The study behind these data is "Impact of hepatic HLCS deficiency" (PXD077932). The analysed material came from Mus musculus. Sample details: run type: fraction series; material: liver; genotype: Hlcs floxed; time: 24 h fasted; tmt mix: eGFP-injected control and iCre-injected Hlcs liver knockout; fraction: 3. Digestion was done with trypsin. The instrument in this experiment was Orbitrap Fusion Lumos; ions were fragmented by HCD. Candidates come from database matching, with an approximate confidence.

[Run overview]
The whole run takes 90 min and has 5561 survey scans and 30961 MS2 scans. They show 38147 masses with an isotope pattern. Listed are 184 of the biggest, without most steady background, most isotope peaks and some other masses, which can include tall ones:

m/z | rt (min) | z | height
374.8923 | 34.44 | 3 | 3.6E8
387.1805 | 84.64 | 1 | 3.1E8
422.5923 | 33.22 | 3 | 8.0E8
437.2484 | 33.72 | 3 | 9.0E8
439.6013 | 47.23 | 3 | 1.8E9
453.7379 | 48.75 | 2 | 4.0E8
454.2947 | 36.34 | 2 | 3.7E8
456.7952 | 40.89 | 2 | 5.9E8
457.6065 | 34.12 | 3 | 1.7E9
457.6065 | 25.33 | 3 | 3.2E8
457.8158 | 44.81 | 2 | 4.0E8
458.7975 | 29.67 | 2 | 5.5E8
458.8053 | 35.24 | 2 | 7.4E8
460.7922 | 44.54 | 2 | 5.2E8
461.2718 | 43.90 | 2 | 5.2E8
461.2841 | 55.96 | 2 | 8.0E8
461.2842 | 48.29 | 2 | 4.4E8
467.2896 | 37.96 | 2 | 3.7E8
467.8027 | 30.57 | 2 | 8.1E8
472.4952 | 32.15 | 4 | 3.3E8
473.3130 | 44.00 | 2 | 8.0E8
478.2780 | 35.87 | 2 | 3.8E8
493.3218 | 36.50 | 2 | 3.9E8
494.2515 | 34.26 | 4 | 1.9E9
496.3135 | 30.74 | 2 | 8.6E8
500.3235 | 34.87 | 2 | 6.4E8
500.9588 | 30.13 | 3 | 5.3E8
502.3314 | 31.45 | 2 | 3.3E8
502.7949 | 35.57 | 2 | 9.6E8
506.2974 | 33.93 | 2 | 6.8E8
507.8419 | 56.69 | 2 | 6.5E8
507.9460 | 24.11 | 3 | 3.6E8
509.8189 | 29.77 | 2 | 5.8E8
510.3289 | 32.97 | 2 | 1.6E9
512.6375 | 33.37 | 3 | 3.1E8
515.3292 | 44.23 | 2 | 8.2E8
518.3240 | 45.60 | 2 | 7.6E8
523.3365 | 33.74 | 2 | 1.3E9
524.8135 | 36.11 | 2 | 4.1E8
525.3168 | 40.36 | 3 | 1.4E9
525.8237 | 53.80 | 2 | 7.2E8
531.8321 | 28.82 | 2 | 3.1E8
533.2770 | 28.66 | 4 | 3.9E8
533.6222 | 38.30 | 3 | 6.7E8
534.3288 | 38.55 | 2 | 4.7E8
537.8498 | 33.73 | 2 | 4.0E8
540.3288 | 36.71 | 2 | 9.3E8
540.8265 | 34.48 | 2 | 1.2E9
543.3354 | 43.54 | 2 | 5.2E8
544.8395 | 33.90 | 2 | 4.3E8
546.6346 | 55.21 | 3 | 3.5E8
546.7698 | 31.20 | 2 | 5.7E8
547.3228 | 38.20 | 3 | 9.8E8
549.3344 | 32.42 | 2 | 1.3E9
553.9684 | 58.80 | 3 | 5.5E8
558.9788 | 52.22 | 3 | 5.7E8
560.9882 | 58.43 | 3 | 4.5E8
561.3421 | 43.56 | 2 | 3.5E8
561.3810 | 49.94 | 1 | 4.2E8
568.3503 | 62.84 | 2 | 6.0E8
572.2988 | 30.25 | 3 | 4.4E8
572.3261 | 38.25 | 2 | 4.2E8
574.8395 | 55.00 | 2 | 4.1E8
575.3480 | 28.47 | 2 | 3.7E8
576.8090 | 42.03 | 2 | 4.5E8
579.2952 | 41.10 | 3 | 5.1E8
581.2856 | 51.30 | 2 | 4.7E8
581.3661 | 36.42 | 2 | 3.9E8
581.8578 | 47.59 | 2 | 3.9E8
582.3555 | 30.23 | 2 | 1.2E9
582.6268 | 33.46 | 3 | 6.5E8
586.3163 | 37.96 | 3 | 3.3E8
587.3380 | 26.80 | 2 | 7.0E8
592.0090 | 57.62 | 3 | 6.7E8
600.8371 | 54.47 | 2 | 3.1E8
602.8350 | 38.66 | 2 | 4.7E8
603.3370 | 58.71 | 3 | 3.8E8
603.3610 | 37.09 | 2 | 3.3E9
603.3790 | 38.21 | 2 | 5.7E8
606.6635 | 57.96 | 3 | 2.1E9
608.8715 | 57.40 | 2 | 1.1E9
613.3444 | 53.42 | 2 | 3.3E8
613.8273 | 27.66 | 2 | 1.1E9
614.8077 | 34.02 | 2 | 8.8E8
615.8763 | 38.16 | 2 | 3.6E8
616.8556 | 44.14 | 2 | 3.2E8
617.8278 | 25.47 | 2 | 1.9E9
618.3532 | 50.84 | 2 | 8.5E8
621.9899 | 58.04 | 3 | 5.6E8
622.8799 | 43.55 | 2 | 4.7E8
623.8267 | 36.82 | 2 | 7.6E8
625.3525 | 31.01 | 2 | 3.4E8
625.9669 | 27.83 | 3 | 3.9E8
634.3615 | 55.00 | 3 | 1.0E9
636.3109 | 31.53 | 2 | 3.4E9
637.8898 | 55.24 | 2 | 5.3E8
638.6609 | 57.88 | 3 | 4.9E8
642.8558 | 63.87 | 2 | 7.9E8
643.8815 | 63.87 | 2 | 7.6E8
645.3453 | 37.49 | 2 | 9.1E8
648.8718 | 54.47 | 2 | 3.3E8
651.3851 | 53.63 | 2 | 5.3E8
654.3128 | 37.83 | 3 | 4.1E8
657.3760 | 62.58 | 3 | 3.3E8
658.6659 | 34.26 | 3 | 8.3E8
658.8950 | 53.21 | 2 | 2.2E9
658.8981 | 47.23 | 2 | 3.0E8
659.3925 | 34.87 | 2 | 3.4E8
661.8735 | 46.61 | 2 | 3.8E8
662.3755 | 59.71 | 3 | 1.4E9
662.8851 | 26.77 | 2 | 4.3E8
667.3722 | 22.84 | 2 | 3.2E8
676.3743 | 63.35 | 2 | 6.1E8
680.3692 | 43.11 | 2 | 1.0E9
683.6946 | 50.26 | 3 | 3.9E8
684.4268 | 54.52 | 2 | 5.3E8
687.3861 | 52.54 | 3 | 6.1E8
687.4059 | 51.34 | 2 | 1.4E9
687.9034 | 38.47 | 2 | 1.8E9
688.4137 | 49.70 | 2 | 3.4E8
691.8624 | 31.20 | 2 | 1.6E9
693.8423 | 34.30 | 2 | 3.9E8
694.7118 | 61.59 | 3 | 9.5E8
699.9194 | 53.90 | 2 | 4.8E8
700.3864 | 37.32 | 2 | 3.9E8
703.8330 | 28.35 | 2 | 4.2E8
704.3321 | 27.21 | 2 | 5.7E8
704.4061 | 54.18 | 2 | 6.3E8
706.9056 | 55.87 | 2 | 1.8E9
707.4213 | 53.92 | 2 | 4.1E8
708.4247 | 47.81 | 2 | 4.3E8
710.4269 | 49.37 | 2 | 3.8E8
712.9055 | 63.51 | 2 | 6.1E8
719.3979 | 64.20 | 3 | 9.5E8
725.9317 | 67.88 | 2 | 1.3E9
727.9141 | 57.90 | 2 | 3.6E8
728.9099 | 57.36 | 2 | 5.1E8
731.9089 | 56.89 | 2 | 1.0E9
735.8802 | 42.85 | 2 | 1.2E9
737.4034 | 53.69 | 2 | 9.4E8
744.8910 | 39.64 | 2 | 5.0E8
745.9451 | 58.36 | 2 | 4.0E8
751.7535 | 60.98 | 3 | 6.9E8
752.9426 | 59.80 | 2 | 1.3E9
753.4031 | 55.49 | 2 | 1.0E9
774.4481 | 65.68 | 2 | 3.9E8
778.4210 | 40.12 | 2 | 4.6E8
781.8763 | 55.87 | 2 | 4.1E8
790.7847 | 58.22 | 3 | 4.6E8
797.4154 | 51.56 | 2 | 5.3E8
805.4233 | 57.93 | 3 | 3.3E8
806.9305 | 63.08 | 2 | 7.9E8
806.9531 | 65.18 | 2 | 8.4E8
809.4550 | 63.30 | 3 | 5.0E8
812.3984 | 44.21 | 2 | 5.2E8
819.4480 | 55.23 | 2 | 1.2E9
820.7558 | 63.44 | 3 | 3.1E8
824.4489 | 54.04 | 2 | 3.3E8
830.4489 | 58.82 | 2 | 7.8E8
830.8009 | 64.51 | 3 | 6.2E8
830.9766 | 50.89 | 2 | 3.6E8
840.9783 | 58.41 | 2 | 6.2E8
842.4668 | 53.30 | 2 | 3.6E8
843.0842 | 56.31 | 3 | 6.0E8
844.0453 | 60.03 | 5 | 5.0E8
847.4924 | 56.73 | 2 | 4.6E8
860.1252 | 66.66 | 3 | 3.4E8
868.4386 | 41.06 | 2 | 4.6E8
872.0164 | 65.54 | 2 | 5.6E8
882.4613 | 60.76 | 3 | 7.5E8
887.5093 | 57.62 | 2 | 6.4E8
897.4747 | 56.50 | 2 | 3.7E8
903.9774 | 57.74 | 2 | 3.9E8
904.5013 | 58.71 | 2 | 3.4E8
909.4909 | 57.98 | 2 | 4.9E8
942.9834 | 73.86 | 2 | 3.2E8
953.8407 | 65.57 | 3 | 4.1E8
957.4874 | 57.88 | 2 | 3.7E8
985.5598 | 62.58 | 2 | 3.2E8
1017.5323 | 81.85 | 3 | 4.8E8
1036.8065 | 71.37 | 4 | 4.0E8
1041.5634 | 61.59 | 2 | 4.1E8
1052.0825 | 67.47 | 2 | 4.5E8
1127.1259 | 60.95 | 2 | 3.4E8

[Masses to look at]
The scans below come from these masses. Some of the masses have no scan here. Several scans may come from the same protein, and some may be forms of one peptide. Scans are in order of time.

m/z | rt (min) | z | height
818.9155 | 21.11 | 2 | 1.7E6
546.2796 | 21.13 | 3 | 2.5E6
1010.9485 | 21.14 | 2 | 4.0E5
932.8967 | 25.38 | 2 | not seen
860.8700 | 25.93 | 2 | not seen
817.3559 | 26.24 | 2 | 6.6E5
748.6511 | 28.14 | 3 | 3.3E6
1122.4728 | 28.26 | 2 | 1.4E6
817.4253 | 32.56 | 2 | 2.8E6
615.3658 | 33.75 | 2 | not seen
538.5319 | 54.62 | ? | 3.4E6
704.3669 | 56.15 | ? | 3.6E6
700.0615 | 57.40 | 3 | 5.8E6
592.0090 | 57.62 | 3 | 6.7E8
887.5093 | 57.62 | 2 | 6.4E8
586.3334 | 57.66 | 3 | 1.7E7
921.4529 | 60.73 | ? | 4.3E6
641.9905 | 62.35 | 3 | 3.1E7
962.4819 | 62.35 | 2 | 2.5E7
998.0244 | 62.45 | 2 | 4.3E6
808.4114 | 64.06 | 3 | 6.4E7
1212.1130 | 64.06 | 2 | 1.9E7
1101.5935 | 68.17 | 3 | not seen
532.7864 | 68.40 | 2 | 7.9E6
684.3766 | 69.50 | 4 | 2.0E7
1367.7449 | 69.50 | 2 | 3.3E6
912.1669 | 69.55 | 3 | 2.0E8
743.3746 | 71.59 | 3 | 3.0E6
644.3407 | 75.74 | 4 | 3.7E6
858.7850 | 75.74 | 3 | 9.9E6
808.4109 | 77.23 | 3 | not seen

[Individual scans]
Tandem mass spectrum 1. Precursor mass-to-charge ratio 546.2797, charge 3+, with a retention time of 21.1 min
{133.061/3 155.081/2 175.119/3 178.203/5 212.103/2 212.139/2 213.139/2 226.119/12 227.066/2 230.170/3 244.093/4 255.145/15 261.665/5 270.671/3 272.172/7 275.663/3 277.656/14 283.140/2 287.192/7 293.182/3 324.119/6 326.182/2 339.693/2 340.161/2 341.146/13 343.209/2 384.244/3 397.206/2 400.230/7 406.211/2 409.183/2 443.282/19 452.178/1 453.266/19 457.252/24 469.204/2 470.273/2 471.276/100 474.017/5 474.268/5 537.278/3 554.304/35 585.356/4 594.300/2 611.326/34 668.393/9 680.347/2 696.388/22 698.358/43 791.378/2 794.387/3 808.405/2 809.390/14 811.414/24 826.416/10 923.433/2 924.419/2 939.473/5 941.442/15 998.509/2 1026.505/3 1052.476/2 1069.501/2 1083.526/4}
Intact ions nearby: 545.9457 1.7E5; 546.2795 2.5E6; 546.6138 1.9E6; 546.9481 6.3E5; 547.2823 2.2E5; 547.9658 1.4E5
Matched peaks:
ion	m/z
y1	175.119
y2	272.172
y3	343.209
y4	400.230
y5	457.252
y6	554.304
y6^2	277.656
y7	611.326
y8	698.358
y9	826.416
y10	941.442
y11	1069.501
b1	287.192
b2	384.244
b3	471.276
b5	696.388
b6	811.414
b7	939.473
b8	1026.505
b9	1083.526
y2-NH3	255.145
y3-NH3	326.182
y6-NH3	537.278
y7-NH3	594.300
y8-H2O	680.347
y9-H2O	808.405
y9-NH3	809.390
y10-H2O	923.433
y10-NH3	924.419
y11-NH3	1052.476
b3-H2O	453.266
b6-NH3	794.387
a3	443.282
a5	668.393
a8	998.509
internal GP	155.081
internal GPG	212.103
internal PQ	226.119
internal QD	244.093
internal PGGA	283.140
internal PQD	341.146
internal PQDQ	469.204
tag ion	230.170
Peptide: [TMT6plex]-GPSPQDQSGPGGAPR
Confidence: 99%
Source protein: Putative lipid scramblase CLPTM1 (Clptm1, Q8VBZ3)

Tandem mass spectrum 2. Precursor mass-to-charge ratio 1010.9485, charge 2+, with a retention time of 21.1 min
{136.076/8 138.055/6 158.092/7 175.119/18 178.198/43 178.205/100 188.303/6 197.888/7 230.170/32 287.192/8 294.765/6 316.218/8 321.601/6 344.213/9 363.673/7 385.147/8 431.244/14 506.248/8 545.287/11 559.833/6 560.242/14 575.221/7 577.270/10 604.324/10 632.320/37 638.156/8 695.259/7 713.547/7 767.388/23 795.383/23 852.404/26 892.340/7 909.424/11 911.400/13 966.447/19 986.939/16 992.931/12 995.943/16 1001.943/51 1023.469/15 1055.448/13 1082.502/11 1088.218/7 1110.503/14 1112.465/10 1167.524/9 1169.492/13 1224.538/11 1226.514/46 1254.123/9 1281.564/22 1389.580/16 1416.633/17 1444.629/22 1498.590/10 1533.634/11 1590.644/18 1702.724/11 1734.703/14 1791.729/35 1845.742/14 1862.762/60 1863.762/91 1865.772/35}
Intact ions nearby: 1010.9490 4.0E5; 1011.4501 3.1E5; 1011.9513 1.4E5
Matched peaks:
ion	m/z
y1	175.119
y7	577.270
y11	911.400
y13	1055.448
y14	1112.465
y15	1169.492
y16	1226.514
y17	1389.580
y19	1533.634
y20	1590.644
y22	1734.703
b1	287.192
b2	344.213
b3	431.244
b5	545.287
b6	632.320
b7	795.383
b8	852.404
b9	909.424
b10	966.447
b11	1023.469
b12	1110.503
b13	1167.524
b14	1224.538
b15	1281.564
b16	1444.629
b20	1702.724
y1-NH3	158.092
y7-NH3	560.242
a2	316.218
a6	604.324
a7	767.388
a12	1082.502
a16	1416.633
precursor-H2O^2	1001.943
Y immonium	136.076
tag ion	230.170
Peptide: [TMT6plex]-GGSGGSYGGGGSGGGYGGGSGSR
Confidence: 99%
Source protein: Keratin, type I cytoskeletal 9 (KRT9, P35527, Homo sapiens) (or a close relative), a common contaminant

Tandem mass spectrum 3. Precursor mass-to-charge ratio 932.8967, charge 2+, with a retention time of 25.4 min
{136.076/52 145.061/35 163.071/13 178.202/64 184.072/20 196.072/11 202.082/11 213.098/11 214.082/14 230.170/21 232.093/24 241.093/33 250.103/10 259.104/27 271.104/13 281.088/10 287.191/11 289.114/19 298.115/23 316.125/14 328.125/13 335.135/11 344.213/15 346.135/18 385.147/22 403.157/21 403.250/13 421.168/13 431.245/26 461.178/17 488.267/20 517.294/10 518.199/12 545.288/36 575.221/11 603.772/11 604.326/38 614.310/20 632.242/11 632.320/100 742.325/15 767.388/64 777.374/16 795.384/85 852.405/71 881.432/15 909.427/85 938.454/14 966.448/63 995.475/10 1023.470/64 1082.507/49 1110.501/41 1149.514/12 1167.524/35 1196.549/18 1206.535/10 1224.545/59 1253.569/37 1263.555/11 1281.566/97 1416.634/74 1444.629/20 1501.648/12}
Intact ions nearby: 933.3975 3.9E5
Relative to scan 2, the neutral mass is about 156.10 Da lighter. Recurring here: that scan's b9, b10, b11, b12, b13, b14, b15 and b16. Moved by the same mass: that scan's y7 to 421.168 (y6 here).
Matched peaks:
ion	m/z
y2	163.071
y3	250.103
y6	421.168
b1	287.191
b2	344.213
b3	431.245
b4	488.267
b5	545.288
b6	632.320
b7	795.384
b8	852.405
b9	909.427
b10	966.448
b11	1023.470
b12	1110.501
b13	1167.524
b14	1224.545
b15	1281.566
b16	1444.629
b17	1501.648
y2-H2O	145.061
y3-H2O	232.093
y4-H2O	289.114
y5-H2O	346.135
y6-H2O	403.157
b6-H2O	614.310
b7-H2O	777.374
b13-H2O	1149.514
b14-H2O	1206.535
b15-H2O	1263.555
a3	403.250
a5	517.294
a6	604.326
a7	767.388
a9	881.432
a10	938.454
a11	995.475
a12	1082.507
a14	1196.549
a15	1253.569
a16	1416.634
internal GSG-H2O	184.072
internal GSG	202.082
internal GSGG	259.104
internal YGGG	335.135
Y immonium	136.076
tag ion	230.170
Peptide: [TMT6plex]-GGSGGSYGGGGSGGGYGGGSGS
Confidence: 99%
Source protein: Keratin, type I cytoskeletal 9 (KRT9, P35527, Homo sapiens) (or a close relative), a common contaminant

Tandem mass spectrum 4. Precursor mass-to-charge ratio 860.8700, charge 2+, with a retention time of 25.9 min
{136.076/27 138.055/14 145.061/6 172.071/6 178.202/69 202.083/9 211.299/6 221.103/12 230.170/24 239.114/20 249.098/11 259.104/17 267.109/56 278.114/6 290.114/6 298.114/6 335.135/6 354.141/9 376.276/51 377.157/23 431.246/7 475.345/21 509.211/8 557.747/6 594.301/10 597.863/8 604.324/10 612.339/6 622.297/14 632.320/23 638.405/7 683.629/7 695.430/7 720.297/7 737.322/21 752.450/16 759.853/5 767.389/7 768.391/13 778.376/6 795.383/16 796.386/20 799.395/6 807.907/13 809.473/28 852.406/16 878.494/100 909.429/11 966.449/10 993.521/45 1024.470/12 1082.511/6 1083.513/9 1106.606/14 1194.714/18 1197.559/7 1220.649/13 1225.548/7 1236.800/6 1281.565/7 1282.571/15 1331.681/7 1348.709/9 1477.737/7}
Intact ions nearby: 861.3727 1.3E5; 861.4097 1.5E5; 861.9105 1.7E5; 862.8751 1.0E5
Relative to scan 3, the neutral mass is about 144.05 Da lighter. Shared peaks include scan 3's b3, b6, b7, b8, b9, b10 and b15.
Matched peaks:
ion	m/z
b3	431.246
b6	632.320
b7	795.383
b8	852.406
b9	909.429
b10	966.449
b15	1281.565
y2-H2O	145.061
y3-H2O	202.083
y4-H2O	259.104
a6	604.324
a7	767.389
Y immonium	136.076
tag ion	230.170
Peptide: [TMT6plex]-GGSGGSYGGGGSGGGYGGGS
Confidence: 85%
Source protein: Keratin, type I cytoskeletal 9 (KRT9, P35527, Homo sapiens) (or a close relative), a common contaminant

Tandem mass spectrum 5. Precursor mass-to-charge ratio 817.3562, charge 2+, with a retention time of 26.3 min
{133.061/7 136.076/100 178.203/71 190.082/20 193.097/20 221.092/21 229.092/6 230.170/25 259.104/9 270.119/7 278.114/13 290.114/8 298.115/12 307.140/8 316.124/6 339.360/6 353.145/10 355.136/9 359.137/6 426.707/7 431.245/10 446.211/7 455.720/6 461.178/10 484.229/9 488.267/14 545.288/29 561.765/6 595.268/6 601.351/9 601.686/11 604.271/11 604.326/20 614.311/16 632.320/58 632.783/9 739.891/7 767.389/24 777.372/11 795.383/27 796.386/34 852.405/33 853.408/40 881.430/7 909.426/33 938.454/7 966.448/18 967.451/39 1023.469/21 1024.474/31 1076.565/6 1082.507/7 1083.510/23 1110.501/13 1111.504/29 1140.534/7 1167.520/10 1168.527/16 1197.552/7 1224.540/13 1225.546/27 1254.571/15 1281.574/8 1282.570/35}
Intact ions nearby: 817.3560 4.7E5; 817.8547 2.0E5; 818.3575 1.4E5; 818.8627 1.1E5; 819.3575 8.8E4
Relative to scan 4, this peptide measures about 87.03 Da lighter. The peaks in common include scan 4's b3, b6, b7, b8, b9, b10 and b15.
Matched peaks:
ion	m/z
y2	133.061
y3	190.082
y4	353.145
b3	431.245
b4	488.267
b5	545.288
b6	632.320
b7	795.383
b8	852.405
b9	909.426
b10	966.448
b11	1023.469
b12	1110.501
b13	1167.520
b14	1224.540
b15	1281.574
b6-H2O	614.311
b7-H2O	777.372
a6	604.326
a7	767.389
a9	881.430
a10	938.454
a12	1082.507
internal GGGG	229.092
internal GSGG	259.104
internal YGG	278.114
Y immonium	136.076
tag ion	230.170
Peptide: [TMT6plex]-GGSGGSYGGGGSGGGYGGG
Confidence: 99%
Source protein: Keratin, type I cytoskeletal 9 (KRT9, P35527, Homo sapiens) (or a close relative), a common contaminant

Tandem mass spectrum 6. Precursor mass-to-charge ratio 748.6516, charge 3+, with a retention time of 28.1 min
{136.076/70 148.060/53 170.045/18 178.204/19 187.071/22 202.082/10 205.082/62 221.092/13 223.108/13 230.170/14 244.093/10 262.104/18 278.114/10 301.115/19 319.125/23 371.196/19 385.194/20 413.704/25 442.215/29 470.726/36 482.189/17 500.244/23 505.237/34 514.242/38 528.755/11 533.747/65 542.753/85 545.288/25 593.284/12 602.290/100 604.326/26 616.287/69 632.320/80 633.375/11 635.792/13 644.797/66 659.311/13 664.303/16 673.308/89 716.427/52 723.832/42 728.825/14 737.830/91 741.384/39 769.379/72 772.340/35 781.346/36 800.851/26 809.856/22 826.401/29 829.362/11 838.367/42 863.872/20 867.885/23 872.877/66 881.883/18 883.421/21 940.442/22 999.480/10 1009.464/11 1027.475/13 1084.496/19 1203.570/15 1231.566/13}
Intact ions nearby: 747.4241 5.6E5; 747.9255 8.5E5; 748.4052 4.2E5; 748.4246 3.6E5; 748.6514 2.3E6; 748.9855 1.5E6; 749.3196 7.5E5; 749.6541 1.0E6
Matched peaks:
ion	m/z
y1	148.060
y2	205.082
y3	262.104
y4	319.125
y5	482.189
b5	545.288
b6	632.320
b7	769.379
b7^2	385.194
b8	826.401
b8^2	413.704
b9	883.421
b9^2	442.215
b10	940.442
b10^2	470.726
b11	1027.475
b11^2	514.242
b12	1084.496
b12^2	542.753
b13	1231.566
b13^2	616.287
b14^2	644.797
b15^2	673.308
b16^2	737.830
b17^2	781.346
b18^2	809.856
b19^2	838.367
b20^2	881.883
y2-H2O	187.071
y3-H2O	244.093
y4-H2O	301.115
b11-H2O	1009.464
b11-H2O^2	505.237
b12-H2O^2	533.747
b14-H2O^2	635.792
b15-H2O^2	664.303
b16-H2O^2	728.825
b17-H2O^2	772.340
b18-H2O^2	800.851
b19-H2O^2	829.362
b20-H2O^2	872.877
a6	604.326
a7	741.384
a11	999.480
a13	1203.570
internal GSG	202.082
internal YG	221.092
internal YGG	278.114
Y immonium	136.076
tag ion	230.170
Peptide: [TMT6plex]-GGSGGSHGGGSGFGGESGGSYGGGE
Confidence: 99%
Source protein: Keratin, type I cytoskeletal 9 (KRT9, P35527, Homo sapiens) (or a close relative), a common contaminant

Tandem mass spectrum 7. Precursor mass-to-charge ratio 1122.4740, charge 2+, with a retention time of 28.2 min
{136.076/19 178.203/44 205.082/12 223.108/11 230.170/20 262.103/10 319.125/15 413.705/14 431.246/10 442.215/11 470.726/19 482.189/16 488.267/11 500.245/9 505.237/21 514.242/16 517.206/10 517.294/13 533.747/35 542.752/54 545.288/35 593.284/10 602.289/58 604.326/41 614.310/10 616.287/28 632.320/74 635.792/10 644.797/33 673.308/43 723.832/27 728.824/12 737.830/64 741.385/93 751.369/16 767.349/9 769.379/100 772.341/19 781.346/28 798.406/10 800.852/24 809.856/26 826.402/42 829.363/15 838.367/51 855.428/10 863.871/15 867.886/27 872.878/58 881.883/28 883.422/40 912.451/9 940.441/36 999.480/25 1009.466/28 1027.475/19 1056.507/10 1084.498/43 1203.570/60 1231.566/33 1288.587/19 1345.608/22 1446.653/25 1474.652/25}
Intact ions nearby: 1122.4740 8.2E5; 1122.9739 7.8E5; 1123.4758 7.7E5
The same neutral mass as scan 6, in a different charge state and at about the same time. Recurring here: that scan's b17^2, b18^2, b19^2, b20^2, y2, y3, y4 and y5.
Matched peaks:
ion	m/z
y2	205.082
y3	262.103
y4	319.125
y5	482.189
b3	431.246
b4	488.267
b5	545.288
b6	632.320
b7	769.379
b8	826.402
b9	883.422
b10	940.441
b11	1027.475
b12	1084.498
b12^2	542.752
b13	1231.566
b13^2	616.287
b14	1288.587
b14^2	644.797
b15	1345.608
b15^2	673.308
b16	1474.652
b16^2	737.830
b17^2	781.346
b18^2	809.856
b19^2	838.367
b20^2	881.883
b6-H2O	614.310
b7-H2O	751.369
b11-H2O	1009.466
b12-H2O^2	533.747
b14-H2O^2	635.792
b16-H2O^2	728.824
b17-H2O^2	772.341
b18-H2O^2	800.852
b19-H2O^2	829.363
b20-H2O^2	872.878
a5	517.294
a6	604.326
a7	741.385
a8	798.406
a9	855.428
a10	912.451
a11	999.480
a12	1056.507
a13	1203.570
a16	1446.653
Y immonium	136.076
tag ion	230.170
Peptide: [TMT6plex]-GGSGGSHGGGSGFGGESGGSYGGGE
Confidence: 99%
Source protein: Keratin, type I cytoskeletal 9 (KRT9, P35527, Homo sapiens) (or a close relative), a common contaminant

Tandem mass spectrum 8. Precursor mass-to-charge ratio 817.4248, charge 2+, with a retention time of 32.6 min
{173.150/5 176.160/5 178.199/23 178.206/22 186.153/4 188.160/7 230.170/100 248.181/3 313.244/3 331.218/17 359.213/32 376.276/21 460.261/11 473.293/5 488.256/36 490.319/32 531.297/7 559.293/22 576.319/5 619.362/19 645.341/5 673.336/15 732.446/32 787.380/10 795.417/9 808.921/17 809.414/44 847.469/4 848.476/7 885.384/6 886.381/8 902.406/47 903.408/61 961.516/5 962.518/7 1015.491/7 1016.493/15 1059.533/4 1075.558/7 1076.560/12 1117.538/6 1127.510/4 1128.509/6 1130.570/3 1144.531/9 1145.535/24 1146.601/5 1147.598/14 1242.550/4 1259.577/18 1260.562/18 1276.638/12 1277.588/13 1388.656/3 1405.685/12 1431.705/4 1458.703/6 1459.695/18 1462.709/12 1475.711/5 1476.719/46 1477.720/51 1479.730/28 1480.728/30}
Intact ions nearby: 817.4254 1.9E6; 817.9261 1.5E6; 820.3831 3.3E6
Matched peaks:
ion	m/z
y1	376.276
y2	490.319
y3	619.362
y4	732.446
y5	847.469
y6	961.516
y7	1075.558
y8	1146.601
b1	359.213
b2	488.256
b3	559.293
b4	673.336
b5	787.380
b6	902.406
b7	1015.491
b8	1144.531
y2-NH3	473.293
b6-NH3	885.384
b8-NH3	1127.510
a1	331.218
a2	460.261
a3	531.297
a4	645.341
tag ion	230.170
Peptide: [TMT6plex]-EEANNDLENK[TMT6plex]
Confidence: 99%
Source protein: Keratin, type I cytoskeletal 9 (KRT9, P35527, Homo sapiens) (or a close relative), a common contaminant

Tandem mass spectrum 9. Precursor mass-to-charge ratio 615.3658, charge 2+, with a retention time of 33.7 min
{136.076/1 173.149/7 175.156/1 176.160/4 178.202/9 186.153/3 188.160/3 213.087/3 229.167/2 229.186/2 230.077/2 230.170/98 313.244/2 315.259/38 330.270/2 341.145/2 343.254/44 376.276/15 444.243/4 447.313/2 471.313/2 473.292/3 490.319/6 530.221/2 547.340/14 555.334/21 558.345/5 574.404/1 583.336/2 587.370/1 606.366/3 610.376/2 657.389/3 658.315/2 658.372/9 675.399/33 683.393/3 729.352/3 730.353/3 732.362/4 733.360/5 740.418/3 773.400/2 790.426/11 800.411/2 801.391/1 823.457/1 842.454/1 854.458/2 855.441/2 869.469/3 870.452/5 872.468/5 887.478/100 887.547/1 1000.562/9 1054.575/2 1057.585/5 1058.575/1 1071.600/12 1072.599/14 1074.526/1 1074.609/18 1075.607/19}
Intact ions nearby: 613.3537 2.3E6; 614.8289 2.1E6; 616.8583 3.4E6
Matched peaks:
ion	m/z
y1	376.276
y2	490.319
y3	547.340
y4	675.399
y5	790.426
y6	887.478
y6^2	444.243
b1	343.254
b3	555.334
b4	683.393
b5	740.418
b6	854.458
y2-NH3	473.292
y4-H2O	657.389
y4-NH3	658.372
y5-NH3	773.400
y6-H2O	869.469
y6-NH3	870.452
a1	315.259
precursor-H2O^2	606.366
internal PD	213.087
internal PDQ	341.145
tag ion	230.170
Peptide: [TMT6plex]-LPDQGNK[TMT6plex]
Confidence: 99%
Source protein: Large ribosomal subunit protein mL48 (Mrpl48, Q8JZS9)

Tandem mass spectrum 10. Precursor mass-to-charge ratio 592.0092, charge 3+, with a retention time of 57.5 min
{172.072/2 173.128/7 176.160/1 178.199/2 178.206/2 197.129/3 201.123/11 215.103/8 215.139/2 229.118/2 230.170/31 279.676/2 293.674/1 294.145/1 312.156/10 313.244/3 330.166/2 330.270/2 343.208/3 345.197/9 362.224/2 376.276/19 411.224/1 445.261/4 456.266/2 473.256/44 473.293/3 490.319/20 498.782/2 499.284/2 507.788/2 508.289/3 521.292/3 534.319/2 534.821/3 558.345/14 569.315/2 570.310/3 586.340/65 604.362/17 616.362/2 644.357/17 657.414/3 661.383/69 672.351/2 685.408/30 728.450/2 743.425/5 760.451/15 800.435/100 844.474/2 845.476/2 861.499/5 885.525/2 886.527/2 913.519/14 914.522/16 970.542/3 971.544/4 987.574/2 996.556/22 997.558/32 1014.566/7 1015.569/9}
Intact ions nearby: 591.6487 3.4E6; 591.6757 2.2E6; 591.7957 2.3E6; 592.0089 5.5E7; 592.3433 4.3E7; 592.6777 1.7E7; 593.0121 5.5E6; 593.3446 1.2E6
Matched peaks:
ion	m/z
y1	376.276
y2	490.319
y3	604.362
y4	661.383
y5	760.451
y6	861.499
b1	345.197
b2	473.256
b3	586.340
b4	685.408
b5	800.435
b6	913.519
b7	1014.566
y2-NH3	473.293
y4-NH3	644.357
y5-NH3	743.425
y6-NH3	844.474
b3-NH3	569.315
b7-H2O	996.556
a2	445.261
a3	558.345
a4	657.414
a6	885.525
internal GN	172.072
internal TV-CO	173.128
internal LT-H2O	197.129
internal TV	201.123
internal VD	215.103
internal LT	215.139
internal DL	229.118
internal DLT-H2O	312.156
internal DLT	330.166
tag ion	230.170
Peptide: [TMT6plex]-DQIVDLTVGNNK[TMT6plex]
Confidence: 99%
Source protein: Keratin, type I cytoskeletal 9 (KRT9, P35527, Homo sapiens) (or a close relative), a common contaminant

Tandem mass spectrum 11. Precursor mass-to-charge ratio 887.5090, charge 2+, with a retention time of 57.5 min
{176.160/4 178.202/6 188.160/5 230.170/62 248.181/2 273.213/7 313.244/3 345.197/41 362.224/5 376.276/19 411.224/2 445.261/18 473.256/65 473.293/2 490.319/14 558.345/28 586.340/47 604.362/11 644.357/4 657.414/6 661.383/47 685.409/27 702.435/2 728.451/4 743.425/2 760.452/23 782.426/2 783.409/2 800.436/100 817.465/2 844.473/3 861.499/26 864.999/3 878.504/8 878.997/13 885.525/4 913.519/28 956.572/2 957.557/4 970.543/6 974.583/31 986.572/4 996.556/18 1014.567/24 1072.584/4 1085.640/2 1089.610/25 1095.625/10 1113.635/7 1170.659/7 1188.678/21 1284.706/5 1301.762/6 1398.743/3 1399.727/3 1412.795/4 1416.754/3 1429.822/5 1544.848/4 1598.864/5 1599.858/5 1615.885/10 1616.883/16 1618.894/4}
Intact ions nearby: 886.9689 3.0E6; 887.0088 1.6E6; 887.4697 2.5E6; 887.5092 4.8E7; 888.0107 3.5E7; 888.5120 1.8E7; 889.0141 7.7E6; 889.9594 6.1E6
Same neutral mass as scan 10, in a different charge state and at about the same time. Shared peaks include that scan's b6, b7, y1, y2, y3, y4, y5 and y6.
Matched peaks:
ion	m/z
y1	376.276
y2	490.319
y3	604.362
y4	661.383
y5	760.452
y6	861.499
y7	974.583
y8	1089.610
y9	1188.678
y10	1301.762
y11	1429.822
b1	345.197
b2	473.256
b3	586.340
b4	685.409
b5	800.436
b6	913.519
b7	1014.567
b8	1113.635
b9	1170.659
b10	1284.706
b11	1398.743
y2-NH3	473.293
y4-NH3	644.357
y5-NH3	743.425
y6-NH3	844.473
y7-H2O	956.572
y7-NH3	957.557
y8-NH3	1072.584
y11-NH3	1412.795
b5-H2O	782.426
b5-NH3	783.409
b7-H2O	996.556
b8-H2O	1095.625
a2	445.261
a3	558.345
a4	657.414
a6	885.525
a7	986.572
a8	1085.640
precursor-H2O^2	878.504
precursor-NH3^2	878.997
tag ion	230.170
Peptide: [TMT6plex]-DQIVDLTVGNNK[TMT6plex]
Confidence: 99%
Source protein: Keratin, type I cytoskeletal 9 (KRT9, P35527, Homo sapiens) (or a close relative), a common contaminant

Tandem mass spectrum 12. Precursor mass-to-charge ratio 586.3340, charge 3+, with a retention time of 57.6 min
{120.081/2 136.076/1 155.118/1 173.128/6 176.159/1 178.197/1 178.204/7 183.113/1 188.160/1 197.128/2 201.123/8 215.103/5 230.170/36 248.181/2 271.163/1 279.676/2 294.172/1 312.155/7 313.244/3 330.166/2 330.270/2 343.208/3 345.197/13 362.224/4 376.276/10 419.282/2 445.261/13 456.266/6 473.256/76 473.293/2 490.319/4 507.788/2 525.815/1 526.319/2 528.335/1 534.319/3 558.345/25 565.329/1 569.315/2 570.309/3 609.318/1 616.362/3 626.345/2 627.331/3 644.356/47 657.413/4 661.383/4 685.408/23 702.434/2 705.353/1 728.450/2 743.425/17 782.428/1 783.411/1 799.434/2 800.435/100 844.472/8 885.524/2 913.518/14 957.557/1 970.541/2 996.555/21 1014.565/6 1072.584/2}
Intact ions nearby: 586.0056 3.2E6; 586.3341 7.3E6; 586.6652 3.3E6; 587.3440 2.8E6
Against scan 11, the neutral mass is about 17.02 Da lighter. The peaks in common include that scan's b1, b2, b4, b5, b6, b7, y1 and y2. Moved by the same mass: that scan's y4 to 644.356, y5 to 743.425, y6 to 844.472, y7 to 957.557, y8 to 1072.584.
Matched peaks:
ion	m/z
y1	376.276
y2	490.319
y3^2	294.172
y4	644.356
y5	743.425
y6	844.472
y7	957.557
y8	1072.584
b1	345.197
b2	473.256
b4	685.408
b5	800.435
b6	913.518
b7	1014.565
y2-NH3	473.293
y3-NH3	570.309
y4-H2O	626.345
y4-NH3	627.331
b3-NH3	569.315
b5-H2O	782.428
b5-NH3	783.411
b7-H2O	996.555
a2	445.261
a3	558.345
a4	657.413
a6	885.524
internal TV-CO	173.128
internal TV-H2O	183.113
internal TV	201.123
internal VD	215.103
internal DLT-H2O	312.155
internal DLT	330.166
tag ion	230.170
Peptide: [TMT6plex]-DQIVDLTVGN[Ammonia-loss]NK[TMT6plex]
Confidence: 55%
Other candidates: [TMT6plex]-DQIVDLTVGNN[Ammonia-loss]K[TMT6plex], probability 20%
Source protein: Keratin, type I cytoskeletal 9 (KRT9, P35527, Homo sapiens) (or a close relative), a common contaminant, if the peptide is right

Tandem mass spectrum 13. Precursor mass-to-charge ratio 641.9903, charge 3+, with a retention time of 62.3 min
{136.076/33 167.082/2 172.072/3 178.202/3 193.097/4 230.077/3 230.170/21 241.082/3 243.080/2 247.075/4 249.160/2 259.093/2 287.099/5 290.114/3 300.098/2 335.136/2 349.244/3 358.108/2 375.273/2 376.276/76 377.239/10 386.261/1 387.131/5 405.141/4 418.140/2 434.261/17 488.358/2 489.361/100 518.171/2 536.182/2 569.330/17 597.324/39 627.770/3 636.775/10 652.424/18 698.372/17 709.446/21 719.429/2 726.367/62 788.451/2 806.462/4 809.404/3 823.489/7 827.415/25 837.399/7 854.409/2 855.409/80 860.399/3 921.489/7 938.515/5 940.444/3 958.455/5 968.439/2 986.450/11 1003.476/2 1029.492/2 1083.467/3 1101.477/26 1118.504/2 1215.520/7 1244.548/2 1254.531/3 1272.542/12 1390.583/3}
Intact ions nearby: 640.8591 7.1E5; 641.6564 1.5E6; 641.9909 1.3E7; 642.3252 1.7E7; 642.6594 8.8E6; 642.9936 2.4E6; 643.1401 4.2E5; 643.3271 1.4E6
Matched peaks:
ion	m/z
y1	376.276
y2	489.361
y3	652.424
y4	709.446
y5	823.489
y6	938.515
b1	377.239
b2	434.261
b3	597.324
b4	726.367
b5	855.409
b6	986.450
b7	1101.477
b8	1215.520
b9	1272.542
y5-NH3	806.462
y6-NH3	921.489
b5-H2O	837.399
b6-H2O	968.439
b7-H2O	1083.467
b9-H2O	1254.531
a1	349.244
a3	569.330
a4	698.372
a5	827.415
a6	958.455
a9	1244.548
internal NG	172.072
internal DN	230.077
internal EE-H2O	241.082
internal MD	247.075
internal EE	259.093
internal DNG	287.099
internal NGY	335.136
internal MDNG	418.140
Y immonium	136.076
tag ion	230.170
Peptide: [TMT6plex]-FGYEEMDNGYLK[TMT6plex]
Confidence: 99%
Source protein: Peroxisomal acyl-coenzyme A oxidase 1 (Acox1, Q9R0H0)

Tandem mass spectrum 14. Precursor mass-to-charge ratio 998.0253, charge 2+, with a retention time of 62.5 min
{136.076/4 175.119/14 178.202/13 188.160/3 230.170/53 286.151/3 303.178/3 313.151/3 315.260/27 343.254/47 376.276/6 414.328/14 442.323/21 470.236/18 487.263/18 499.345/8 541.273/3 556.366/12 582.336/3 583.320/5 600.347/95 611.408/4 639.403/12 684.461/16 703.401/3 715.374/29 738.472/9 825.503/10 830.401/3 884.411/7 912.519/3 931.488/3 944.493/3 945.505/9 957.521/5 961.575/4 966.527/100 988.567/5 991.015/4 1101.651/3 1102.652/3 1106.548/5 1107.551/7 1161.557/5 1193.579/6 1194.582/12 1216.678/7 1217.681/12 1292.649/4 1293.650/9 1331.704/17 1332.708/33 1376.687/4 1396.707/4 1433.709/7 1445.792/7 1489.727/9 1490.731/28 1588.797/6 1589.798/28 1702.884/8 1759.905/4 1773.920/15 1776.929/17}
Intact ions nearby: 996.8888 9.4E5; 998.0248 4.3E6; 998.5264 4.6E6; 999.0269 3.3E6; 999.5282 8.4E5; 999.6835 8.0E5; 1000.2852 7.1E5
Matched peaks:
ion	m/z
y1	175.119
y2	303.178
y4	487.263
y5	600.347
y6	715.374
y7	830.401
y9	1106.548
y10	1193.579
y11	1292.649
b1	343.254
b2	442.323
b3	499.345
b4	556.366
b5	703.401
y2-NH3	286.151
y4-NH3	470.236
y5-H2O	582.336
y5-NH3	583.320
y14-CH4SO	1489.727
y15-CH4SO	1588.797
b5-CH4SO	639.403
b6-CH4SO	738.472
b7-CH4SO	825.503
b8-CH4SO	988.567
b9-CH4SO	1101.651
b10-CH4SO	1216.678
b11-CH4SO	1331.704
a1	315.260
a2	414.328
internal PSQ	313.151
Y immonium	136.076
tag ion	230.170
b9-CH4SO+i	1102.652
y9+i	1107.551
Peptide: [TMT6plex]-LVGGM[Oxidation]VSYLN[Deamidated]DLPSQR
Confidence: 99%
Source protein: Peroxisomal acyl-coenzyme A oxidase 1 (Acox1, Q9R0H0)

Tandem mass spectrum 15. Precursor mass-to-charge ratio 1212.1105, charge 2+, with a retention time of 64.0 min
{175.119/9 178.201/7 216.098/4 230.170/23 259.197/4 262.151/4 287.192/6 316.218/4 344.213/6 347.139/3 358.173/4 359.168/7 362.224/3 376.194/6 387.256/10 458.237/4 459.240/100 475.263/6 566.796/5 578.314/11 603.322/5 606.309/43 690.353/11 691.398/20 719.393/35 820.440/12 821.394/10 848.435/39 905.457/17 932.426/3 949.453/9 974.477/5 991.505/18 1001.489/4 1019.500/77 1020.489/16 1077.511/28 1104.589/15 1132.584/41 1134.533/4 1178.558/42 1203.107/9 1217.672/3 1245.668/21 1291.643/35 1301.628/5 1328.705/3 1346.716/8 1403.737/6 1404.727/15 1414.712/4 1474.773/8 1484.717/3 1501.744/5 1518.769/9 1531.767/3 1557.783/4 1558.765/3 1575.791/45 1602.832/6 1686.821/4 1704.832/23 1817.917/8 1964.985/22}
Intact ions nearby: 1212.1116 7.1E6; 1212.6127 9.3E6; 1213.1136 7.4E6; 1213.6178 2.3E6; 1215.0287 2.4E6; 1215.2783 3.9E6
Matched peaks:
ion	m/z
y1	175.119
y2	262.151
y3	376.194
y4	475.263
y5	603.322
y6	690.353
y7	821.394
y8	949.453
y9	1020.489
y10	1077.511
y11	1178.558
y12	1291.643
y13	1404.727
y14	1518.769
y15	1575.791
y16	1704.832
y17	1817.917
y18	1964.985
b1	287.192
b2	344.213
b3	459.240
b4	606.309
b5	719.393
b6	848.435
b7	905.457
b8	1019.500
b9	1132.584
b10	1245.668
b11	1346.716
b12	1403.737
b13	1474.773
b14	1602.832
y3-NH3	359.168
y4-NH3	458.237
y8-NH3	932.426
y14-NH3	1501.744
y15-H2O	1557.783
y15-NH3	1558.765
y16-H2O	1686.821
y18-NH3^2	974.477
b8-H2O	1001.489
b11-H2O	1328.705
a1	259.197
a2	316.218
a4	578.314
a5	691.398
a6	820.440
a8	991.505
a9	1104.589
a10	1217.672
precursor-H2O^2	1203.107
internal SQ	216.098
internal QMS	347.139
internal TGAQ	358.173
tag ion	230.170
Peptide: [TMT6plex]-GGDFLEGNIITGAQMSQVNSR
Confidence: 99%
Source protein: Peroxisomal acyl-coenzyme A oxidase 1 (Acox1, Q9R0H0)

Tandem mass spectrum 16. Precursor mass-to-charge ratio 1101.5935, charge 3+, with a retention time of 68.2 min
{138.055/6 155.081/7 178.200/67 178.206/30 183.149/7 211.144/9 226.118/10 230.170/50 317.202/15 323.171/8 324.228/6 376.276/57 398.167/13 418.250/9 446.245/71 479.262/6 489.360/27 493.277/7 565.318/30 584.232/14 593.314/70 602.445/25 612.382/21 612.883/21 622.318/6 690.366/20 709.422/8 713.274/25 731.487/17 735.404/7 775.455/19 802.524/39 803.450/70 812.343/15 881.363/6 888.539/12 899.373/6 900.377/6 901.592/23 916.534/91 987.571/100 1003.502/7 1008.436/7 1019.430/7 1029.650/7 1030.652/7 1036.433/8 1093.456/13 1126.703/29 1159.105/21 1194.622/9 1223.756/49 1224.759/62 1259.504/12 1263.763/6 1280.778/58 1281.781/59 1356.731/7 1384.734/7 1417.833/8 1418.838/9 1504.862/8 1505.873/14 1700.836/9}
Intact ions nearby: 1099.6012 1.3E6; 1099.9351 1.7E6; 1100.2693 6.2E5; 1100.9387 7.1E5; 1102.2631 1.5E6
Matched peaks:
ion	m/z
y1	376.276
y2	489.360
y3	602.445
y4	731.487
y5	802.524
y6	901.592
y7	1029.650
y8	1126.703
y9	1223.756
y9^2	612.382
y10	1280.778
y11	1417.833
y11^2	709.422
y12	1504.862
b1	317.202
b2	446.245
b3	593.314
b4	690.366
b5	803.450
b6	916.534
b7	987.571
b12	1384.734
a2	418.250
a3	565.318
a5	775.455
a6	888.539
a12	1356.731
internal PG	155.081
internal PI-CO	183.149
internal PI	211.144
internal PQ	226.118
internal PPQ	323.171
internal PIL	324.228
internal PGGGE	398.167
internal PPQVA	493.277
internal PPQVAE	622.318
tag ion	230.170
y9^2+i	612.883
y7+i	1030.652
y9+i	1224.759
y10+i	1281.781
y11+i	1418.838
y12+i	1505.873
Peptide: [TMT6plex]-SEFPILAPGGGEGEEVSHGPPQVAELLK[TMT6plex]
Confidence: 99%
Source protein: A-kinase anchor protein 1, mitochondrial (Akap1, O08715)

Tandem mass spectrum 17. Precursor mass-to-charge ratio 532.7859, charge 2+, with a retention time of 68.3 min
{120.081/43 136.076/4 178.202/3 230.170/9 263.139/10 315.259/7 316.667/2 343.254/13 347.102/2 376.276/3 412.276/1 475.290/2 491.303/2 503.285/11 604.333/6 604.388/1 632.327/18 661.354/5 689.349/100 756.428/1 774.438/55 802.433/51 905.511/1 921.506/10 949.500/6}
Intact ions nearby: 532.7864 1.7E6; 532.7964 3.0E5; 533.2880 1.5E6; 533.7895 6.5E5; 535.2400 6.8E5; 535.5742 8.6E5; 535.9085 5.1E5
Matched peaks:
ion	m/z
y2	263.139
b1	343.254
b2	503.285
b3	632.327
b4	689.349
b5	802.433
b6	949.500
a1	315.259
a2	475.290
a3	604.333
a4	661.354
a5	774.438
a6	921.506
internal C[Carbamidomethyl]EG	347.102
F immonium	120.081
tag ion	230.170
Peptide: [TMT6plex]-IC[Carbamidomethyl]EGLFP
Confidence: 99%
Source protein: Phosphomannomutase 2 (Pmm2, Q9Z2M7)

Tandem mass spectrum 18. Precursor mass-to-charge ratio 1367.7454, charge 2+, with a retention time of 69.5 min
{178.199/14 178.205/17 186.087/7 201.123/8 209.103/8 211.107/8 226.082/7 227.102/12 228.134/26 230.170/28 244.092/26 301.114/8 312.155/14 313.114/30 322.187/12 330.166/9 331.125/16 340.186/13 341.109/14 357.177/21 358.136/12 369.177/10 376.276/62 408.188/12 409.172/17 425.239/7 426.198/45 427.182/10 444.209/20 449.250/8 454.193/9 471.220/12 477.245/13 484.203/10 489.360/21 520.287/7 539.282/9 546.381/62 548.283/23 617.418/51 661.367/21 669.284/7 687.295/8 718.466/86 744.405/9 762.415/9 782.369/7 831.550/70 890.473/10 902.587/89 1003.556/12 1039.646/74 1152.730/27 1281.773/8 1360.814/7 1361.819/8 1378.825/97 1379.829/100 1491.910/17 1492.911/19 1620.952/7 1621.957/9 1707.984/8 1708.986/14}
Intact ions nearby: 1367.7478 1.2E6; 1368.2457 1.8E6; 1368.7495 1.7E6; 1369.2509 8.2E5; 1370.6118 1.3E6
Matched peaks:
ion	m/z
y1	376.276
y2	489.360
y3	546.381
y4	617.418
y5	718.466
y6	831.550
y7	902.587
y8	1039.646
y9	1152.730
y10	1281.773
y11	1378.825
y12	1491.910
y13	1620.952
y14	1707.984
b2	228.134
b3	357.177
b4	444.209
y11-H2O	1360.814
b2-NH3	211.107
b4-H2O	426.198
b4-NH3	427.182
b5-H2O	539.282
b8-NH3	782.369
internal GQ	186.087
internal SI	201.123
internal HA	209.103
internal NE-H2O	226.082
internal PE	227.102
internal NE	244.092
internal QGD	301.114
internal ESI-H2O	312.155
internal NES-H2O	313.114
internal LHA	322.187
internal ESI	330.166
internal NES	331.125
internal ELP	340.186
internal GQGD	358.136
internal PELH	477.245
internal PELHA	548.283
internal PELHAL	661.367
tag ion	230.170
y11-H2O+i	1361.819
y11+i	1379.829
y12+i	1492.911
y13+i	1621.957
y14+i	1708.986
Peptide: INESIGQGDLSELPELHALTAGLK[TMT6plex]
Confidence: 99%
Source protein: Peroxisomal acyl-coenzyme A oxidase 1 (Acox1, Q9R0H0)

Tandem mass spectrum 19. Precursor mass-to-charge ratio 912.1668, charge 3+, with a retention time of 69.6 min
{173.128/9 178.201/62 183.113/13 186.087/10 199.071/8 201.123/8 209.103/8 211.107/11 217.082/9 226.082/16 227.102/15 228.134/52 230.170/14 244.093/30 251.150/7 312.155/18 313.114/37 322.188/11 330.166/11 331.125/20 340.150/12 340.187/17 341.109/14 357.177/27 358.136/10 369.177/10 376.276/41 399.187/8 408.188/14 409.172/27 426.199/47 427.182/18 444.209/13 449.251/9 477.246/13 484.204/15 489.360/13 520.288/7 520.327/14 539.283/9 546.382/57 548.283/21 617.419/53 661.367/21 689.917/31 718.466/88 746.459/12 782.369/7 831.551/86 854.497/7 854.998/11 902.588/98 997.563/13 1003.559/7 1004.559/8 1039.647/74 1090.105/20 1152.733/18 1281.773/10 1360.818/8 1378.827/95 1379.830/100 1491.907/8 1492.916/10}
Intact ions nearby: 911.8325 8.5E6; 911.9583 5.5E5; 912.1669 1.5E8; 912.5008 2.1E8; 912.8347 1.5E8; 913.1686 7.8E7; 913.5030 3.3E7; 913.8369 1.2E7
The same neutral mass as scan 18, in a different charge state and at about the same time. Recurring here: scan 18's y5, y6, y7, y8, y9, y10, y11 and y12.
Matched peaks:
ion	m/z
y1	376.276
y2	489.360
y3	546.382
y4	617.419
y5	718.466
y6	831.551
y7	902.588
y8	1039.647
y8^2	520.327
y9	1152.733
y10	1281.773
y11	1378.827
y11^2	689.917
y12	1491.907
y12^2	746.459
y14^2	854.497
b2	228.134
b3	357.177
b4	444.209
y11-H2O	1360.818
b2-NH3	211.107
b3-NH3	340.150
b4-H2O	426.199
b4-NH3	427.182
b5-H2O	539.283
b8-NH3	782.369
internal SI-CO	173.128
internal SI-H2O	183.113
internal GQ	186.087
internal ES-H2O	199.071
internal SI	201.123
internal HA	209.103
internal ES	217.082
internal NE-H2O	226.082
internal PE	227.102
internal NE	244.093
internal LH	251.150
internal ESI-H2O	312.155
internal NES-H2O	313.114
internal LHA	322.188
internal ESI	330.166
internal NES	331.125
internal ELP	340.187
internal GQGD	358.136
internal PELH	477.246
internal PELHA	548.283
internal PELHAL	661.367
tag ion	230.170
y14^2+i	854.998
y11+i	1379.830
y12+i	1492.916
Peptide: INESIGQGDLSELPELHALTAGLK[TMT6plex]
Confidence: 99%
Source protein: Peroxisomal acyl-coenzyme A oxidase 1 (Acox1, Q9R0H0)

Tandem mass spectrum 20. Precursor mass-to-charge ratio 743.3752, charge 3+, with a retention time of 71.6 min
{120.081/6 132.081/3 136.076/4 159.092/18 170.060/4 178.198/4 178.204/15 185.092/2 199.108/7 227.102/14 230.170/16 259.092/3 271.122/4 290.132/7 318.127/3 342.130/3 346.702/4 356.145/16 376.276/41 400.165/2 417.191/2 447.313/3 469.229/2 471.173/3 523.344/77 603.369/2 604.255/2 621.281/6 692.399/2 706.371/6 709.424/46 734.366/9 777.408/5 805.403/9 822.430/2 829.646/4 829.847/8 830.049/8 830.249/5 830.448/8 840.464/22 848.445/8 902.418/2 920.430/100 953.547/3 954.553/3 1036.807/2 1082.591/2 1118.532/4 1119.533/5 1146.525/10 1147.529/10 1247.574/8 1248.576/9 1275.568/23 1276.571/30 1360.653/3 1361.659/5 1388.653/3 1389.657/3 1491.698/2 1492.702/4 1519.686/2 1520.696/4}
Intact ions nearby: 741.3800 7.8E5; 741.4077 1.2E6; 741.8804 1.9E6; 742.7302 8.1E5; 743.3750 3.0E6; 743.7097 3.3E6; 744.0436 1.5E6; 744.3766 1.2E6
Matched peaks:
ion	m/z
y1	376.276
y2	523.344
y3	709.424
y4	840.464
y5	953.547
y6	1082.591
b3	417.191
b5	621.281
b6	734.366
b7	805.403
b8	920.430
b10	1146.525
b11	1275.568
b12	1388.653
b13	1519.686
y3-NH3	692.399
y3-NH3^2	346.702
b2-NH3	271.122
b3-NH3	400.165
b5-NH3	604.255
b8-H2O	902.418
a6	706.371
a7	777.408
a10	1118.532
a11	1247.574
a12	1360.653
a13	1491.698
internal PE-CO	199.108
internal PE	227.102
internal EE	259.092
internal MW-CO	290.132
internal MW	318.127
internal DPE	342.130
internal PEE	356.145
internal PEEI	469.229
internal DPEE	471.173
F immonium	120.081
W immonium	159.092
tag ion	230.170
y5+i	954.553
a10+i	1119.533
b10+i	1147.529
a11+i	1248.576
b11+i	1276.571
a12+i	1361.659
b12+i	1389.657
b13+i	1520.696
Peptide: MREFGIADPEEIMWFK[TMT6plex]
Confidence: 99%
Source protein: Peroxisomal acyl-coenzyme A oxidase 1 (Acox1, Q9R0H0)

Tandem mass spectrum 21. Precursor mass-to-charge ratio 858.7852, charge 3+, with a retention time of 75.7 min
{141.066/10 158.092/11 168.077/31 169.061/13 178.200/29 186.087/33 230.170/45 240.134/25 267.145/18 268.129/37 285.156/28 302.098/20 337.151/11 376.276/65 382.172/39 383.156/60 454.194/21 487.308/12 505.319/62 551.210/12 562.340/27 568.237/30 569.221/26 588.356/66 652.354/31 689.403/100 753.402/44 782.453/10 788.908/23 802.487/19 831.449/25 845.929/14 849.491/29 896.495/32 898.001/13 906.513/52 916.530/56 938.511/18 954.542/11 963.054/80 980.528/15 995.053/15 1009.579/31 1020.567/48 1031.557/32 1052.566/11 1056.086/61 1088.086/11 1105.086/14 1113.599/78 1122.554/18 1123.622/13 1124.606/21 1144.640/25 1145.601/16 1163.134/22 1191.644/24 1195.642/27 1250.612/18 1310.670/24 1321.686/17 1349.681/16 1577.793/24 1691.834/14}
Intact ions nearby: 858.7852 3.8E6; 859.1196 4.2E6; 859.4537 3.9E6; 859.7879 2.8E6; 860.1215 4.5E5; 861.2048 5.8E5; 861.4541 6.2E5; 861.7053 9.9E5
Matched peaks:
ion	m/z
y1	376.276
y2	505.319
y3	652.354
y4	753.402
y6	980.528
y14^2	938.511
y15^2	995.053
y16^2	1052.566
y17^2	1088.086
y18^2	1145.601
b2	186.087
b3	285.156
y2-H2O	487.308
y3-CH4SO	588.356
y4-CH4SO	689.403
y5-CH4SO	802.487
y6-CH4SO	916.530
y7-CH4SO	1031.557
y8-CH4SO	1144.640
y14-CH4SO^2	906.513
y15-CH4SO^2	963.054
y16-CH4SO^2	1020.567
y17-CH4SO^2	1056.086
y18-CH4SO^2	1113.599
b2-H2O	168.077
b2-NH3	169.061
b3-H2O	267.145
b3-NH3	268.129
b4-H2O	382.172
b4-NH3	383.156
b5-NH3	454.194
b6-H2O	568.237
b6-NH3	569.221
b11-NH3	1122.554
b12-NH3	1250.612
b13-NH3	1349.681
b15-NH3	1577.793
b15-H2O^2	788.908
b16-NH3	1691.834
b16-H2O^2	845.929
a2	158.092
internal DAD	302.098
tag ion	230.170
Peptide: QGVDADINGLRQVLDNLTM[Oxidation]EK[TMT6plex]
Confidence: 99%
Source protein: Keratin, type I cytoskeletal 9 (KRT9, P35527, Homo sapiens) (or a close relative), a common contaminant

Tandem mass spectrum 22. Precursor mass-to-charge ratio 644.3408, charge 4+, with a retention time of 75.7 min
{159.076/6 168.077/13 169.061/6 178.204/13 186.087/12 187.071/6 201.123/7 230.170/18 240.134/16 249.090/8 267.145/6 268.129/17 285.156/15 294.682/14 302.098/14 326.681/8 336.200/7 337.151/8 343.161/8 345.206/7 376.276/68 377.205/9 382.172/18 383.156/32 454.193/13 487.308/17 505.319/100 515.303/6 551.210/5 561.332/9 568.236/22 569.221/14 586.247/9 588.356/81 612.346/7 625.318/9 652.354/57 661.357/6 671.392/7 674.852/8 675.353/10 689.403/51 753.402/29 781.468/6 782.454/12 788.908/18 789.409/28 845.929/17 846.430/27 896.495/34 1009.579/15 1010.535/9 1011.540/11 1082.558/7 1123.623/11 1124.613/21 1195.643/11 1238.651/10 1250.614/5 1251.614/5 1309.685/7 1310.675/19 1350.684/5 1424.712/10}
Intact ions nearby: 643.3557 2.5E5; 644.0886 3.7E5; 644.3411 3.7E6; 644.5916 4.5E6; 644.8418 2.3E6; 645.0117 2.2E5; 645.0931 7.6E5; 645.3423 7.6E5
Same neutral mass as scan 21, in a different charge state and at about the same time. The peaks in common include scan 21's b2, b3, y1, y2, y3 and y4.
Matched peaks:
ion	m/z
y1	376.276
y2	505.319
y3	652.354
y3^2	326.681
y4	753.402
y4^2	377.205
b2	186.087
b3	285.156
b6	586.247
y2-H2O	487.308
y3-CH4SO	588.356
y3-CH4SO^2	294.682
y4-CH4SO	689.403
y4-CH4SO^2	345.206
b2-H2O	168.077
b2-NH3	169.061
b3-H2O	267.145
b3-NH3	268.129
b4-H2O	382.172
b4-NH3	383.156
b5-NH3	454.193
b6-H2O	568.236
b6-NH3	569.221
b12-NH3	1250.614
b12-H2O^2	625.318
b13-H2O^2	674.852
b15-H2O^2	788.908
b16-H2O^2	845.929
internal DA-CO	159.076
internal DA	187.071
internal TM[Oxidation]	249.090
internal DAD	302.098
internal DIN	343.161
tag ion	230.170
b13-H2O^2+i	675.353
b15-H2O^2+i	789.409
b16-H2O^2+i	846.430
b12-NH3+i	1251.614
Peptide: QGVDADINGLRQVLDNLTM[Oxidation]EK[TMT6plex]
Confidence: 90%
Source protein: Keratin, type I cytoskeletal 9 (KRT9, P35527, Homo sapiens) (or a close relative), a common contaminant

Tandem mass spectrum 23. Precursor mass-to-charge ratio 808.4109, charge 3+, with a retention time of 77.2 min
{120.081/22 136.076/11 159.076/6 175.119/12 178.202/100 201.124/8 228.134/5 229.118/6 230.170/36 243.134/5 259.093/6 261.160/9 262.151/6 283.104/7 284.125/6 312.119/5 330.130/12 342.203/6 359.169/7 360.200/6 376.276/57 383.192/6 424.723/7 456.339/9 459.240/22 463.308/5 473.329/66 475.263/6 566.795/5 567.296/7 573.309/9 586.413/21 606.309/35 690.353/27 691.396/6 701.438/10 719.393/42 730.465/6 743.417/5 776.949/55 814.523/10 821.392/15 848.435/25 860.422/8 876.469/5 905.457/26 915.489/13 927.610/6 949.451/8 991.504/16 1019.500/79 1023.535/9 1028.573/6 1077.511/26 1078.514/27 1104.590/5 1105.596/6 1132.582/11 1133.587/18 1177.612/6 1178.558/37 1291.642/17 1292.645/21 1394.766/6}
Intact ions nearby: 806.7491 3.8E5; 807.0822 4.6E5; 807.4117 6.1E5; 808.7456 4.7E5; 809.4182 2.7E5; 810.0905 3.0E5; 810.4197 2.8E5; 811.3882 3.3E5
The same neutral mass as scan 15, in a different charge state, but 13 min later. The peaks in common include scan 15's y2, y4, y6, y7, y8, y10, y11 and y12.
Matched peaks:
ion	m/z
y1	175.119
y2	262.151
y4	475.263
y6	690.353
y7	821.392
y8	949.451
y10	1077.511
y11	1178.558
y12	1291.642
b3	459.240
b4	606.309
b5	719.393
b6	848.435
b7	905.457
b8	1019.500
b9	1132.582
y3-NH3	359.169
a5	691.396
a8	991.504
a9	1104.590
F immonium	120.081
tag ion	230.170
y10+i	1078.514
a9+i	1105.596
y12+i	1292.645
Peptide: [TMT6plex]-GGDFLEGNIITGAQMSQVNSR
Confidence: 99%
Source protein: Peroxisomal acyl-coenzyme A oxidase 1 (Acox1, Q9R0H0)

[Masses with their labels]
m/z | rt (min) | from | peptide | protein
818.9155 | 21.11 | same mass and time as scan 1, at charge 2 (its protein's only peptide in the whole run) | [TMT6plex]-GPSPQDQSGPGGAPR | Clptm1 (rests on one peptide)
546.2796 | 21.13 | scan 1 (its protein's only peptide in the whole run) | [TMT6plex]-GPSPQDQSGPGGAPR | Clptm1 (rests on one peptide)
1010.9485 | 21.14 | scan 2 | [TMT6plex]-GGSGGSYGGGGSGGGYGGGSGSR | KRT9 of Homo sapiens (or a close relative), a contaminant
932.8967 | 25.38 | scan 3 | [TMT6plex]-GGSGGSYGGGGSGGGYGGGSGS | KRT9 of Homo sapiens (or a close relative), a contaminant
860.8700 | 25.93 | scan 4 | [TMT6plex]-GGSGGSYGGGGSGGGYGGGS | KRT9 of Homo sapiens (or a close relative), a contaminant
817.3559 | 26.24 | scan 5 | [TMT6plex]-GGSGGSYGGGGSGGGYGGG | KRT9 of Homo sapiens (or a close relative), a contaminant
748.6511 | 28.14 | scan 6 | [TMT6plex]-GGSGGSHGGGSGFGGESGGSYGGGE | KRT9 of Homo sapiens (or a close relative), a contaminant
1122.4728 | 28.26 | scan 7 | [TMT6plex]-GGSGGSHGGGSGFGGESGGSYGGGE | KRT9 of Homo sapiens (or a close relative), a contaminant
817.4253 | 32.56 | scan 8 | [TMT6plex]-EEANNDLENK[TMT6plex] | KRT9 of Homo sapiens (or a close relative), a contaminant
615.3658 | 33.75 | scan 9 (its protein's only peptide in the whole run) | [TMT6plex]-LPDQGNK[TMT6plex] | Mrpl48 (rests on one peptide)
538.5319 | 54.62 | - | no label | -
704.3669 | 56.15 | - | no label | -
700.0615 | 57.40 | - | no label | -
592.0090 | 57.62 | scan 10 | [TMT6plex]-DQIVDLTVGNNK[TMT6plex] | KRT9 of Homo sapiens (or a close relative), a contaminant
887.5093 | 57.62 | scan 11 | [TMT6plex]-DQIVDLTVGNNK[TMT6plex] | KRT9 of Homo sapiens (or a close relative), a contaminant
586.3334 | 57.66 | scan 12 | [TMT6plex]-DQIVDLTVGN[Ammonia-loss]NK[TMT6plex] (uncertain) | KRT9 of Homo sapiens (or a close relative), a contaminant, if the peptide is right
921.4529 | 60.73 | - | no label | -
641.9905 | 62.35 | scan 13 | [TMT6plex]-FGYEEMDNGYLK[TMT6plex] | Acox1
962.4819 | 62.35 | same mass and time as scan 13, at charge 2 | [TMT6plex]-FGYEEMDNGYLK[TMT6plex] | Acox1
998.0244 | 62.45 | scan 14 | [TMT6plex]-LVGGM[Oxidation]VSYLN[Deamidated]DLPSQR | Acox1
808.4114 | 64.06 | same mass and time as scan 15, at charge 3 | [TMT6plex]-GGDFLEGNIITGAQMSQVNSR | Acox1
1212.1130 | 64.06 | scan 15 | [TMT6plex]-GGDFLEGNIITGAQMSQVNSR | Acox1
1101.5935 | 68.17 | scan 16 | [TMT6plex]-SEFPILAPGGGEGEEVSHGPPQVAELLK[TMT6plex] | Akap1
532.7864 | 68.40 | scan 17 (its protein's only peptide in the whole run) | [TMT6plex]-IC[Carbamidomethyl]EGLFP | Pmm2 (rests on one peptide)
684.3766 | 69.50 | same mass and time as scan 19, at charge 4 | INESIGQGDLSELPELHALTAGLK[TMT6plex] | Acox1
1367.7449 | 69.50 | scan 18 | INESIGQGDLSELPELHALTAGLK[TMT6plex] | Acox1
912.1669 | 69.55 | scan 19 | INESIGQGDLSELPELHALTAGLK[TMT6plex] | Acox1
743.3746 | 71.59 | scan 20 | MREFGIADPEEIMWFK[TMT6plex] | Acox1
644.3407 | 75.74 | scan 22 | QGVDADINGLRQVLDNLTM[Oxidation]EK[TMT6plex] | KRT9 of Homo sapiens (or a close relative), a contaminant
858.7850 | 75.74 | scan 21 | QGVDADINGLRQVLDNLTM[Oxidation]EK[TMT6plex] | KRT9 of Homo sapiens (or a close relative), a contaminant
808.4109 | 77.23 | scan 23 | [TMT6plex]-GGDFLEGNIITGAQMSQVNSR | Acox1

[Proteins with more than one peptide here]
- Scans 2, 3, 4, 5, 6, 7, 8, 10, 11, 21 and 22: 8 peptides of Keratin, type I cytoskeletal 9 (KRT9, P35527, Homo sapiens), a common contaminant. These scans cover residues 175-184, 213-224, 251-271, 491-513 and 580-604 of its 623 residues. Scan 12 may belong here too.
- Scans 13, 14, 15, 18, 19, 20 and 23: 5 peptides of Peroxisomal acyl-coenzyme A oxidase 1 (Acox1, Q9R0H0). These scans cover residues 74-89, 230-241, 355-378, 447-462 and 571-591 of its 661 residues.